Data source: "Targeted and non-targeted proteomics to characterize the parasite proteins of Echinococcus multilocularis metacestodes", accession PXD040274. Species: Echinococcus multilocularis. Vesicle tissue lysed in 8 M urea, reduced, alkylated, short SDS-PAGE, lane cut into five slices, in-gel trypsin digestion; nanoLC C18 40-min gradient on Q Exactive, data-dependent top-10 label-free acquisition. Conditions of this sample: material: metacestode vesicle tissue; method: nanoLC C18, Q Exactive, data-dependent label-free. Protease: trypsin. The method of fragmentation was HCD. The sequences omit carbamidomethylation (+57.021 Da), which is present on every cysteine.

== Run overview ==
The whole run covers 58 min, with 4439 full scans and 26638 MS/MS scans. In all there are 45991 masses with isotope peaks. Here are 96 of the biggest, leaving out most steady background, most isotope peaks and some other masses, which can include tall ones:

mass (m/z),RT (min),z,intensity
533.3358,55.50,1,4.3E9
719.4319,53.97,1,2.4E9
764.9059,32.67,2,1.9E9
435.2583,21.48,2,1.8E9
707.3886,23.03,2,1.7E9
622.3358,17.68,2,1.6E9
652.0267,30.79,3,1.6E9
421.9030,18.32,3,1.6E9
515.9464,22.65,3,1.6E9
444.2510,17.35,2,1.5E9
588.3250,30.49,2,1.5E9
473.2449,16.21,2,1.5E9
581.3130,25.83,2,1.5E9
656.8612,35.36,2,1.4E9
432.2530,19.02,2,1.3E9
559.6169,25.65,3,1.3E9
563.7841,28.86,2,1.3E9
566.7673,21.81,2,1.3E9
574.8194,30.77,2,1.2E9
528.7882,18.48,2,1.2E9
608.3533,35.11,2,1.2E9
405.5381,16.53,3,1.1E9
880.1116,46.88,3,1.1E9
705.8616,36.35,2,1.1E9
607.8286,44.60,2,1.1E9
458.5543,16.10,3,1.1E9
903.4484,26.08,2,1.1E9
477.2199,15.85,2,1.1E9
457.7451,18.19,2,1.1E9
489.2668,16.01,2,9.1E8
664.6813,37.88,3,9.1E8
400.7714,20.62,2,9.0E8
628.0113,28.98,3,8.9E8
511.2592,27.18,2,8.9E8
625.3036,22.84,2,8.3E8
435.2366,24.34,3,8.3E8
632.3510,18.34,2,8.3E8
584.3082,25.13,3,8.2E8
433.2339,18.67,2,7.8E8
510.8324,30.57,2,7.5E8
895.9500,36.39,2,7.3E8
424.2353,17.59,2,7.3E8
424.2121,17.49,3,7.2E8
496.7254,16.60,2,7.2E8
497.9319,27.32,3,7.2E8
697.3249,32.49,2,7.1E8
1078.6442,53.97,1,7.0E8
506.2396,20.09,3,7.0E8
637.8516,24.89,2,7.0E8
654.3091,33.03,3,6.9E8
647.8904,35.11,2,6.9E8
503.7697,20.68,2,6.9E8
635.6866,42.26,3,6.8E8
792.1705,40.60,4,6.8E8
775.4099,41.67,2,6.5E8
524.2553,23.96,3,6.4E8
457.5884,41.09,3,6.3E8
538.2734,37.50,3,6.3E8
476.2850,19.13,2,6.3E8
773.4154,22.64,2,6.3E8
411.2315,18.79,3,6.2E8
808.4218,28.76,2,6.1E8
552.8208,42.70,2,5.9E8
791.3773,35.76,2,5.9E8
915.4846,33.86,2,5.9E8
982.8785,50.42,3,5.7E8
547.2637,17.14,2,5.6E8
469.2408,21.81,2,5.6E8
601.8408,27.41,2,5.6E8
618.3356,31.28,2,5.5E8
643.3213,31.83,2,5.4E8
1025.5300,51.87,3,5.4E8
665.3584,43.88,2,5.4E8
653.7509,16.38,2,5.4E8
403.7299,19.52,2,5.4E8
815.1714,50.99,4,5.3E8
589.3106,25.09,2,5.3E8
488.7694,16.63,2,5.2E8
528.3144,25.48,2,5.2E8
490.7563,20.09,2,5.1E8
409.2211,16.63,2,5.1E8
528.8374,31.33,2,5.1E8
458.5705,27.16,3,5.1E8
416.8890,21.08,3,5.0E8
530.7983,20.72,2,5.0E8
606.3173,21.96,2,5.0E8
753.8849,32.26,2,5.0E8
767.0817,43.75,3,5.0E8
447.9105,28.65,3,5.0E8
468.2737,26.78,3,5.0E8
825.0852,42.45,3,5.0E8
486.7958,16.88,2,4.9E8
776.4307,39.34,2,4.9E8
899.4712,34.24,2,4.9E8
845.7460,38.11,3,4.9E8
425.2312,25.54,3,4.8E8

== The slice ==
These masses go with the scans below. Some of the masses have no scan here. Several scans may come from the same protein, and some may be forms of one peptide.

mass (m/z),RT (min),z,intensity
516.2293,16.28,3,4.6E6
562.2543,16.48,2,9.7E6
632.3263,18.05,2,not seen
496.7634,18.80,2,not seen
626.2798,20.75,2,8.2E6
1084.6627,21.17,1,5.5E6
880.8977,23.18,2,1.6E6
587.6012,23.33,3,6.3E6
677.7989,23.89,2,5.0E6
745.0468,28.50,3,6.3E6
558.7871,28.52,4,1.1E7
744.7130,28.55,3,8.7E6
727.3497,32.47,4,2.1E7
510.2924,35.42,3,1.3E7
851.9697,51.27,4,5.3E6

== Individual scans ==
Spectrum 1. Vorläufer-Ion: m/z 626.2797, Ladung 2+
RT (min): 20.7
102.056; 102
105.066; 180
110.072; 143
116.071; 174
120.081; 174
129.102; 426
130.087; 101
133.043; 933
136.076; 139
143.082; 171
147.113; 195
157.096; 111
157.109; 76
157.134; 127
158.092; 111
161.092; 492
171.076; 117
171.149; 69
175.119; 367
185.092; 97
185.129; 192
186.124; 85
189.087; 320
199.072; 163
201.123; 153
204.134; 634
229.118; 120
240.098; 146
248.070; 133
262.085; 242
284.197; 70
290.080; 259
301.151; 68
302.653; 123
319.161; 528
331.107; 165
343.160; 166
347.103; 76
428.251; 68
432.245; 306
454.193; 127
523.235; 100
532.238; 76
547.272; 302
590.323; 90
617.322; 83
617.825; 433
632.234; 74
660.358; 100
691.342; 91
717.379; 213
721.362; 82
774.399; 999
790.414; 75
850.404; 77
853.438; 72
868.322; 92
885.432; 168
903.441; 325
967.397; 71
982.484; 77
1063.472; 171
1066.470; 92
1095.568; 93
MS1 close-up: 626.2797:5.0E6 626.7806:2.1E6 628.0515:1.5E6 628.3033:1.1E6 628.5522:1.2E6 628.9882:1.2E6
Call: TSCEGGLDIDGK (0.99)
Fragment annotation: imm. E 102.056; y1-18 129.102; y1-17 130.087; imm. C(cam) 133.043; y1 147.113; a2 161.092; b2-18 171.076; y2-18 186.124; b2 189.087; internal LD-28 201.123; y2 204.134; internal LD 229.118; internal SC 248.070; internal CE-28 262.085; internal CE 290.080; y3-18 301.151; y3 319.161; b3-18 331.107; internal GGLD 343.160; internal CEG 347.103; y4 432.245; y10-18^2+ 523.235; y10^2+ 532.238; y5 547.272; y6 660.358; y7 717.379; y8 774.399; y9-18 885.432; y9 903.441; y10 1063.472
Probably mixed in: RIEYEVVSTR, charge 2, m/z 626.34; its peaks: y1 175.119; b5 691.342; b6 790.414; y7 853.438; y8 982.484; y9 1095.568

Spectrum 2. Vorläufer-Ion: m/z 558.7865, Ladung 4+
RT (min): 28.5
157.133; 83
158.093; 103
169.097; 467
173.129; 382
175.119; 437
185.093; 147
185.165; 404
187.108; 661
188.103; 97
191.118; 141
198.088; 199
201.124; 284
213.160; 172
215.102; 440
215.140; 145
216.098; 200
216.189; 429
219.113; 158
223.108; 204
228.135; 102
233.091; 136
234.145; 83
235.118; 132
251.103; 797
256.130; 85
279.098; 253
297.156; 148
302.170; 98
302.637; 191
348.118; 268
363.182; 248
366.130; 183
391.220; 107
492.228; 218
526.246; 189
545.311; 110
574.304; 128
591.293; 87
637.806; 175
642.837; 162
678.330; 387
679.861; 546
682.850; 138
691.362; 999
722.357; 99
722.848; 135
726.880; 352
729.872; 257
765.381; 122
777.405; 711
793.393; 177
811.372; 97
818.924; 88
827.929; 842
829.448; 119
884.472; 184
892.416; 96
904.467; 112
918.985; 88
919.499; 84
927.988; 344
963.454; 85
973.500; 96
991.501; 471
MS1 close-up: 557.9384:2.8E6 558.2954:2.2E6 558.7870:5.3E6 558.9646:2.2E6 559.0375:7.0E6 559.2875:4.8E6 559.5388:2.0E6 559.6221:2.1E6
Call: VDYSLTTAPHRPTPGIYMGR (0.99)
Fragment annotation: y1-17 158.093; internal AP 169.097; internal SL-28 173.129; y1 175.119; a2 187.108; internal SL 201.124; b2 215.102; internal LT 215.140; internal YS-28 223.108; internal YS-18 233.091; internal PH 235.118; internal YS 251.103; internal TPG 256.130; internal DY 279.098; internal SLT 302.170; internal DYS-18 348.118; y3 363.182; internal DYS 366.130; internal PHR 391.220; y4 526.246; y10^2+ 574.304; y11^2+ 642.837; y12-17^2+ 682.850; y12^2+ 691.362; y13^2+ 726.880; y14^2+ 777.405; y15-18^2+ 818.924; y15^2+ 827.929; y16^2+ 884.472; y17-18^2+ 918.985; y17^2+ 927.988; y9-18 973.500; y9 991.501

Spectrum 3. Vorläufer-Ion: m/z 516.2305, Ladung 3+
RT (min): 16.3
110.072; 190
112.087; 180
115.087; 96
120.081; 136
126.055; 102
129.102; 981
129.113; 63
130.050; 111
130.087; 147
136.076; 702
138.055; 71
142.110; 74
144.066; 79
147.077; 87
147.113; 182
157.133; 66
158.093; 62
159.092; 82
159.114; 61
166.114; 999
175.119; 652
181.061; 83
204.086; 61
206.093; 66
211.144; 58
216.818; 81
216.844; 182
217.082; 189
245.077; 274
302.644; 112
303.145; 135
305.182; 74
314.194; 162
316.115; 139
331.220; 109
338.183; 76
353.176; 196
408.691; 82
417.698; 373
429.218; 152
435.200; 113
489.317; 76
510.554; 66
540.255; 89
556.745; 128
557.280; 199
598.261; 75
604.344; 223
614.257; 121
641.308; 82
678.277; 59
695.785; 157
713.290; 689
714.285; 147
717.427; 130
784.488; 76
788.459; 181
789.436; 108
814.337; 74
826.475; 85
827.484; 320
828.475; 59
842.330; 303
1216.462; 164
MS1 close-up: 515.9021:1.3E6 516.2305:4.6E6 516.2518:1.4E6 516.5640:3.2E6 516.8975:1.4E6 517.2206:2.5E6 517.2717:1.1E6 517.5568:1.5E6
Call: YRDYDEMQDRR (0.99)
Fragment annotation: imm. R-17 112.087; imm. R 129.113; imm. Y 136.076; y1-17 158.093; y2^2+ 166.114; y1 175.119; b2-17 303.145; y2-17 314.194; y2 331.220; y5^2+ 353.176; y6-18^2+ 408.691; y6^2+ 417.698; y3-17 429.218; b3 435.200; precursor-17^3+ 510.554; y8^2+ 556.745; y4-17 557.280; b4 598.261; y9^2+ 614.257; b10-17^2+ 678.277; b5 713.290; a6 814.337; b6 842.330; b9 1216.462
Probably mixed in: DEALDVSKR, charge 2, m/z 516.77; its peaks: b2 245.077; b3 316.115; y4 489.317; y5 604.344; y6 717.427; y7 788.459

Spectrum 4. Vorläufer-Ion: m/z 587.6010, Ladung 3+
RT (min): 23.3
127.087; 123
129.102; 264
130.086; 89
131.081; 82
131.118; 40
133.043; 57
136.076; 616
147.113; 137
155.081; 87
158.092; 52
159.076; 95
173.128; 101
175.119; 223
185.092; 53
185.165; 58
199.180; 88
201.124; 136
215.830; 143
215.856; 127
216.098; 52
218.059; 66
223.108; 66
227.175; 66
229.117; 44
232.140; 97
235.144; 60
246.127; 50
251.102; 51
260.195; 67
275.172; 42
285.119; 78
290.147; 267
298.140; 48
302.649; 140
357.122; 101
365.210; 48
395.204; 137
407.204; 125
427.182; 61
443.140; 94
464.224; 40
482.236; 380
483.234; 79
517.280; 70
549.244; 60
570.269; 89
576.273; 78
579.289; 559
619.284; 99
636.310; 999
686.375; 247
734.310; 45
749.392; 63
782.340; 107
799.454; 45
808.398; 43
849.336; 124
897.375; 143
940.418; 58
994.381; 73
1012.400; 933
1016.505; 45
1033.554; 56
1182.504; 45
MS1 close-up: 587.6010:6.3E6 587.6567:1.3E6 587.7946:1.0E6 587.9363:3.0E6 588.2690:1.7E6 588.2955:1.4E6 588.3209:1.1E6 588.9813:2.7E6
Call: YSRYPDDDIGPSYGR (0.99)
Fragment annotation: internal GP-28 127.087; imm. Y 136.076; internal GP 155.081; y1-17 158.092; y1 175.119; internal PS 185.092; internal DI-28 201.124; a2 223.108; internal DI 229.117; y2 232.140; b2 251.102; y5^2+ 290.147; y3 395.204; b3 407.204; internal PDDD 443.140; y4-18 464.224; y4 482.236; b4 570.269; y5 579.289; y6-17 619.284; y6 636.310; y7 749.392; b6 782.340; b7 897.375; b8-18 994.381; b8 1012.400; b10 1182.504

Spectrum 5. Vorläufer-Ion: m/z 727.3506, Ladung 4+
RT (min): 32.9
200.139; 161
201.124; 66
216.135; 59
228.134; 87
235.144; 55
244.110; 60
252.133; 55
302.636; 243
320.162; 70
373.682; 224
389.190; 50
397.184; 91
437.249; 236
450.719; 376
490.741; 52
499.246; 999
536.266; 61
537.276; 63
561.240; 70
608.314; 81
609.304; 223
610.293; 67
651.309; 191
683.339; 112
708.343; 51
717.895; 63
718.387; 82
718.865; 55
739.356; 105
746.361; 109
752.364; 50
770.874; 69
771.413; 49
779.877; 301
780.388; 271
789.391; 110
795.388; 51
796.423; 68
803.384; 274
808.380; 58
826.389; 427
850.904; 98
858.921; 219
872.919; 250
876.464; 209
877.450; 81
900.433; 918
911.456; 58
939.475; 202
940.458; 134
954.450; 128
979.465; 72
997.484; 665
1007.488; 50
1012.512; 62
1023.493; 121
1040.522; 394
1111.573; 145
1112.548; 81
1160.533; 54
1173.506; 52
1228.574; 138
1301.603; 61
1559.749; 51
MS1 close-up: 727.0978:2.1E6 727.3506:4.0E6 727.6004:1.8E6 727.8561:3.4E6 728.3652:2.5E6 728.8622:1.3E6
Call: no reliable match

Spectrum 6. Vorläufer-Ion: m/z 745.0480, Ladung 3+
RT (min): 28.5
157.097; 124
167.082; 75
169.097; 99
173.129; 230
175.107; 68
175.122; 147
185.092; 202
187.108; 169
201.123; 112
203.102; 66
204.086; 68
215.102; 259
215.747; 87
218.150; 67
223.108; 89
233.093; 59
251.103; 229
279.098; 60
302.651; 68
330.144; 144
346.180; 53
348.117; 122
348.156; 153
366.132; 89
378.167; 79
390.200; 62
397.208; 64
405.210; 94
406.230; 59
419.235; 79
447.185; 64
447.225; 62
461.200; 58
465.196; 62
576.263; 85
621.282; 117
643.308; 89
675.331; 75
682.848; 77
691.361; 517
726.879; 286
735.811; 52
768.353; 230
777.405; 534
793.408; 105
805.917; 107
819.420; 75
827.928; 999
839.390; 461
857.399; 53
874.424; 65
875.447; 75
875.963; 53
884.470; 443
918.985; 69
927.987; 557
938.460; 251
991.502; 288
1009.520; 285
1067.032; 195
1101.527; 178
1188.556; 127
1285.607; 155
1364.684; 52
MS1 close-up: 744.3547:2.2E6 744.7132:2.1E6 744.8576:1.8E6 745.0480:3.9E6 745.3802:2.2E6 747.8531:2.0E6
Call: VDYSLTTAPHRPTPGIYMGR as its M+1 isotope (0.99)
Fragment annotation: internal AP 169.097; internal SL-28 173.129; internal TT-28 175.107; y1 175.122; internal TT-18 185.092; a2 187.108; internal SL 201.123; internal TT 203.102; b2 215.102; internal YS-28 223.108; internal YS-18 233.093; internal YS 251.103; internal DY 279.098; internal DYS-18 348.117; internal DYS 366.132; b3 378.167; y7^2+ 397.208; b4-18 447.185; b4 465.196; y12-17^2+ 682.848; y12^2+ 691.361; y13^2+ 726.879; y14^2+ 777.405; y7 793.408; y15-17^2+ 819.420; y15^2+ 827.928; y16-17^2+ 875.963; y16^2+ 884.470; y17-18^2+ 918.985; y17^2+ 927.987; y9 991.502; y18^2+ 1009.520; y19^2+ 1067.032; y12-17 1364.684

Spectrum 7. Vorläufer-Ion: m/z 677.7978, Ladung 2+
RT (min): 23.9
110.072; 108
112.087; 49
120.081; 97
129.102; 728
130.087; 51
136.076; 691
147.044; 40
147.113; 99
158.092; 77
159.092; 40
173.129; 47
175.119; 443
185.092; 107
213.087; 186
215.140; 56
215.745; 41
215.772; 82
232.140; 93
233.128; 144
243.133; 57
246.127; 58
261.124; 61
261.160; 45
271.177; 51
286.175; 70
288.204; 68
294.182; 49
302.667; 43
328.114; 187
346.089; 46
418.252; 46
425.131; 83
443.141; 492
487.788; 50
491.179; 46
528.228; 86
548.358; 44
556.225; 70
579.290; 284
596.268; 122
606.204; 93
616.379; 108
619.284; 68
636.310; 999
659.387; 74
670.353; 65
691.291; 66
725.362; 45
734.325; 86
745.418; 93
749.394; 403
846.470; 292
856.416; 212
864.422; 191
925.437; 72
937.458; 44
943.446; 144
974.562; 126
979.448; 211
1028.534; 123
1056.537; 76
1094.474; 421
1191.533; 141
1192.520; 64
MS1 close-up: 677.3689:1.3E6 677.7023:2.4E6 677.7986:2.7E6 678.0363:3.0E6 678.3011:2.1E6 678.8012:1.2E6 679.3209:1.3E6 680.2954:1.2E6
Against scan 4, this peptide measures about 406.20 Da lighter. The peaks in common include scan 4's y1, y2, y5, y6 and y7. Shifted by that mass: scan 4's b7 to 491.179 (b4 here), b8 to 606.204 (b5 here).
Call: YPDDDIGPSYGR (0.99)
Fragment annotation: imm. R-17 112.087; imm. Y 136.076; y1-17 158.092; y1 175.119; internal PS 185.092; internal PD 213.087; y2 232.140; a2 233.128; b2 261.124; internal PDD 328.114; internal DDD 346.089; internal PDDD 443.141; b4 491.179; internal PDDDI 556.225; y5 579.290; y11^2+ 596.268; b5 606.204; y6-17 619.284; y6 636.310; y7 749.394; y8 864.422; y9 979.448; y10 1094.474; y11 1191.533

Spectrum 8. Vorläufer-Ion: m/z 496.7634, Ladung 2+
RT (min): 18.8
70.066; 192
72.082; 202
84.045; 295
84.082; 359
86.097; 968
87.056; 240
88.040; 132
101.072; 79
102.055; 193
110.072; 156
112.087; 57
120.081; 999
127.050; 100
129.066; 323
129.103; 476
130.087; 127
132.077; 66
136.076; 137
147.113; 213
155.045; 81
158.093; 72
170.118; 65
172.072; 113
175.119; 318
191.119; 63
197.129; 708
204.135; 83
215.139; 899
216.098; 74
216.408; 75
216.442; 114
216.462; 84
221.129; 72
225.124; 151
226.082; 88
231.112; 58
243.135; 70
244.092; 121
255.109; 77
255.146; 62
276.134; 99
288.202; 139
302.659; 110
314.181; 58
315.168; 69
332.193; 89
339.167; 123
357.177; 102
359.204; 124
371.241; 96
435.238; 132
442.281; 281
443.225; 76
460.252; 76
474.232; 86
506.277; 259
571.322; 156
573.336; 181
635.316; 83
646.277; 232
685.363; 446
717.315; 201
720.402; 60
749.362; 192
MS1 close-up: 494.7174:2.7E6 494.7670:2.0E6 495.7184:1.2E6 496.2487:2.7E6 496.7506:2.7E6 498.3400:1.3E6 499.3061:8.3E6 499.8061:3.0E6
Call: GNTFLQQGK (0.99)
Fragment annotation: imm. Q-17 84.045; imm. K-17 84.082; imm. L/I 86.097; imm. N 87.056; imm. Q 101.072; imm. F 120.081; y1-18 129.103; y1-17 130.087; y1 147.113; b2-17 155.045; b2 172.072; y2 204.135; b3-18 255.109; y3-18 314.181; y3-17 315.168; y3 332.193; y4-17 443.225; y4 460.252; y5 573.336; y6 720.402
Probably mixed in: EINEAM(ox)LR, charge 2, m/z 496.25; its peaks: y1 175.119; b2 243.135; y2 288.202; b3 357.177; y3 435.238; y4 506.277; y5 635.316; y6 749.362

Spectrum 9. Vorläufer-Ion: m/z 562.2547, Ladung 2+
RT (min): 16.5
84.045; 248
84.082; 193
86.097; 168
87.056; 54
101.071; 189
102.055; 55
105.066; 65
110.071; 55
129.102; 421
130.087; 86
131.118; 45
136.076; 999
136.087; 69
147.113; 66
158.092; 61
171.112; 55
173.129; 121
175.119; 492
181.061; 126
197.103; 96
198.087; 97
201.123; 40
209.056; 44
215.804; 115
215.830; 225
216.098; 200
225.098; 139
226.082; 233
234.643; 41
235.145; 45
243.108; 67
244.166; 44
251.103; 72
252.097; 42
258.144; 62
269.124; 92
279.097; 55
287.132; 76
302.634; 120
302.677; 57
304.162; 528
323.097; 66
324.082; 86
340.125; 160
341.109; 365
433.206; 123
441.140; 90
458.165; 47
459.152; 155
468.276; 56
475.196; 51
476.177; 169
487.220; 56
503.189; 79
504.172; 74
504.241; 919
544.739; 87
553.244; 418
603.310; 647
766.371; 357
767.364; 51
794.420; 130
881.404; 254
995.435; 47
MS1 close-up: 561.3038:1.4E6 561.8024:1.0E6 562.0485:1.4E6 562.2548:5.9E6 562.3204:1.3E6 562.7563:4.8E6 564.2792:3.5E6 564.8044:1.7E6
Call: QNDYVAEER (0.99)
Fragment annotation: imm. E-18 84.045; imm. N 87.056; a1 101.071; imm. E 102.055; imm. Y 136.076; y1-17 158.092; internal VA 171.112; y1 175.119; b2-18 225.098; b2-17 226.082; b2 243.108; internal DY-28 251.103; internal DY 279.097; y2-17 287.132; y2 304.162; b3-18 340.125; b3-17 341.109; y3 433.206; y4-17 487.220; b4-18 503.189; b4-17 504.172; y4 504.241; precursor-18^2+ 553.244; y5 603.310; y6 766.371; y7 881.404; y8 995.435

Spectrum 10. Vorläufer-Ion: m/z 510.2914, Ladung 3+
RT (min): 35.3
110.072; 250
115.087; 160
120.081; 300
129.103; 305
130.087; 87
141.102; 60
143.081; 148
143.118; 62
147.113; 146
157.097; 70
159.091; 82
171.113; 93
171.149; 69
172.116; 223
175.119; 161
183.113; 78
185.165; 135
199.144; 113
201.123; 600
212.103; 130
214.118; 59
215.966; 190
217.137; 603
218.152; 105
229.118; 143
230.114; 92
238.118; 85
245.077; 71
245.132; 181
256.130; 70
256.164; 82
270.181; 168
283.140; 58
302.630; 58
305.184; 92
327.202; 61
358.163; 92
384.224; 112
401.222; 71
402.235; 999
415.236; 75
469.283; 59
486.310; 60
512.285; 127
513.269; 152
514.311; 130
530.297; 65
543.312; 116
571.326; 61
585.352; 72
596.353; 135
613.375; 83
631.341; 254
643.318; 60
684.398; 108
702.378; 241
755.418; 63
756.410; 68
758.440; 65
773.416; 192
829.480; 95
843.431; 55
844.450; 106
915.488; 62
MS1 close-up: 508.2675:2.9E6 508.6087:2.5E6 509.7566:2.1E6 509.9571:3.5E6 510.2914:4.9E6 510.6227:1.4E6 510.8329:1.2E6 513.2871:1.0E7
Call: MLLGVVAAAATQPSAK as its M+1 isotope (0.90)
Fragment annotation: internal AA-28 115.087; y1-18 129.103; y1-17 130.087; internal AA 143.081; internal LG-28 143.118; y1 147.113; internal GV 157.097; internal LG 171.113; internal VV-28 171.149; internal VV 199.144; y2-17 201.123; internal TQ-18 212.103; internal AAA 214.118; a2 217.137; y2 218.152; internal TQ 230.114; internal PSA-18 238.118; b2 245.132; internal PSA 256.130; internal GVV 256.164; internal LGV 270.181; y3 305.184; internal GVVA 327.202; y4-18 384.224; y4 402.235; b4 415.236; a5 486.310; y5-18 512.285; y5-17 513.269; b5 514.311; y5 530.297; b6 613.375; y6 631.341; y7 702.378; y8-18 755.418; y8 773.416; y9 844.450; y10 915.488

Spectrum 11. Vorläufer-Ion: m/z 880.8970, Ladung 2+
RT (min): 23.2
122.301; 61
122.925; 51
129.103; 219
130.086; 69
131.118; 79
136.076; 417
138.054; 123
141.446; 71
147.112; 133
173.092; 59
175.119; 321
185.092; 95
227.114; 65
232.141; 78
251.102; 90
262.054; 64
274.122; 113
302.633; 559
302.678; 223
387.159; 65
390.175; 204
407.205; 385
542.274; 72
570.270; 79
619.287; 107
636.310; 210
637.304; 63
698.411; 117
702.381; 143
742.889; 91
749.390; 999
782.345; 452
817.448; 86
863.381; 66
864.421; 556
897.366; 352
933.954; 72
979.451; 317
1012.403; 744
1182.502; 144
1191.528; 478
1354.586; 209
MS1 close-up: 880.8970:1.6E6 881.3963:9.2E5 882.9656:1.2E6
The same neutral mass as scan 4, in a different charge state and at about the same time. Shared peaks include scan 4's b6, b7, b8, b10, y1, y2, y6 and y7.
Call: YSRYPDDDIGPSYGR (0.99)
Fragment annotation: imm. Y 136.076; y1 175.119; internal PS 185.092; y2 232.141; b2 251.102; b3-17 390.175; b3 407.205; a4 542.274; b4 570.270; y6-17 619.287; y6 636.310; y7 749.390; b6 782.345; y8 864.421; b7 897.366; y9 979.451; b8 1012.403; b10 1182.502; y11 1191.528; y12 1354.586

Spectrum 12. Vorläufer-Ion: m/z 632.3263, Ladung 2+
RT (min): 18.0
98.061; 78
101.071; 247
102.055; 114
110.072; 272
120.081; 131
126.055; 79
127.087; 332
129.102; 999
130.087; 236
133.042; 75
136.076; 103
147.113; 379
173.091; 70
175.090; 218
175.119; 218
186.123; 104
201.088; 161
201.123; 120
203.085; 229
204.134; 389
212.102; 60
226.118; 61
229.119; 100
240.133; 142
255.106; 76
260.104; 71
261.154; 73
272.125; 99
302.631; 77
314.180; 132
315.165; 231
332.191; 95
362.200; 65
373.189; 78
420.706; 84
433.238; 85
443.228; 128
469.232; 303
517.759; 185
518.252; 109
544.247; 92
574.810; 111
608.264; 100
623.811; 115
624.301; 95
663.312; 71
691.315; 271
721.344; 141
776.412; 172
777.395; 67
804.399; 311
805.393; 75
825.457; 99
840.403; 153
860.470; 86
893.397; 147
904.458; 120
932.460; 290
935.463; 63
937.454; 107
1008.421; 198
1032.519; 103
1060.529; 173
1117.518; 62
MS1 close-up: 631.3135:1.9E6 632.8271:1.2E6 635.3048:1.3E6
Relative to scan 8, this peptide measures about 271.13 Da heavier. The peaks in common include that scan's y1, y2 and y3.
Call: DRGNTFLQQGK (0.99)
Fragment annotation: imm. Q 101.071; imm. F 120.081; y1-18 129.102; y1-17 130.087; y1 147.113; y2-18 186.123; y2 204.134; b2-17 255.106; y3-18 314.180; y3-17 315.165; y3 332.191; y4-17 443.228; b5 544.247; y10^2+ 574.810; precursor-17^2+ 623.811; b6 691.315; b7 804.399; a8 904.458; b8 932.460
Probably mixed in: EKDGDLCCLR, charge 2, m/z 633.28; its peaks: y1 175.119; y4 608.264; y5 721.344; y7 893.397; y8 1008.421

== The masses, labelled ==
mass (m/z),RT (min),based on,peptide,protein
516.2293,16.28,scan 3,YRDYDEMQDRR,Transformer 2 protein beta (A0A068YE57)
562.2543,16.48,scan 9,QNDYVAEER,Transformer 2 protein beta (A0A068YE57)
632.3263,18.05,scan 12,DRGNTFLQQGK,Stress-induced-phosphoprotein 1 (A0A087W2F4)
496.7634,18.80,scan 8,GNTFLQQGK,Stress-induced-phosphoprotein 1 (A0A087W2F4)
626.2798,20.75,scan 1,TSCEGGLDIDGK,Transformer 2 protein beta (A0A068YE57)
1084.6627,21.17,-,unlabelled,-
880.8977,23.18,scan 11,YSRYPDDDIGPSYGR,Transformer 2 protein beta (A0A068YE57)
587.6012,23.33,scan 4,YSRYPDDDIGPSYGR,Transformer 2 protein beta (A0A068YE57)
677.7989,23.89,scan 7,YPDDDIGPSYGR,Transformer 2 protein beta (A0A068YE57)
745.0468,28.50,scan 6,VDYSLTTAPHRPTPGIYMGR as its M+1 isotope,Transformer 2 protein beta (A0A068YE57)
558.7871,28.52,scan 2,VDYSLTTAPHRPTPGIYMGR,Transformer 2 protein beta (A0A068YE57)
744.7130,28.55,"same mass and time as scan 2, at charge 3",VDYSLTTAPHRPTPGIYMGR,Transformer 2 protein beta (A0A068YE57)
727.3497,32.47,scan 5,unlabelled,-
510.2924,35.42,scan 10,MLLGVVAAAATQPSAK as its M+1 isotope,Ribosomal protein L19 (A0A068YD60)
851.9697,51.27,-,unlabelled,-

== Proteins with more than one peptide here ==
- Scans 1, 2, 3, 4, 6, 7, 9 and 11: 6 peptides of Transformer 2 protein beta (EmuJ_000925900, A0A068YE57). These scans cover residues 70-78, 92-102, 196-207, 211-230 and 248-262 of its 356 residues.
- Scans 8 and 12: 2 peptides of Stress-induced-phosphoprotein 1 (EmuJ_000264900, A0A087W2F4). These scans cover residues 51-61 of its 568 residues.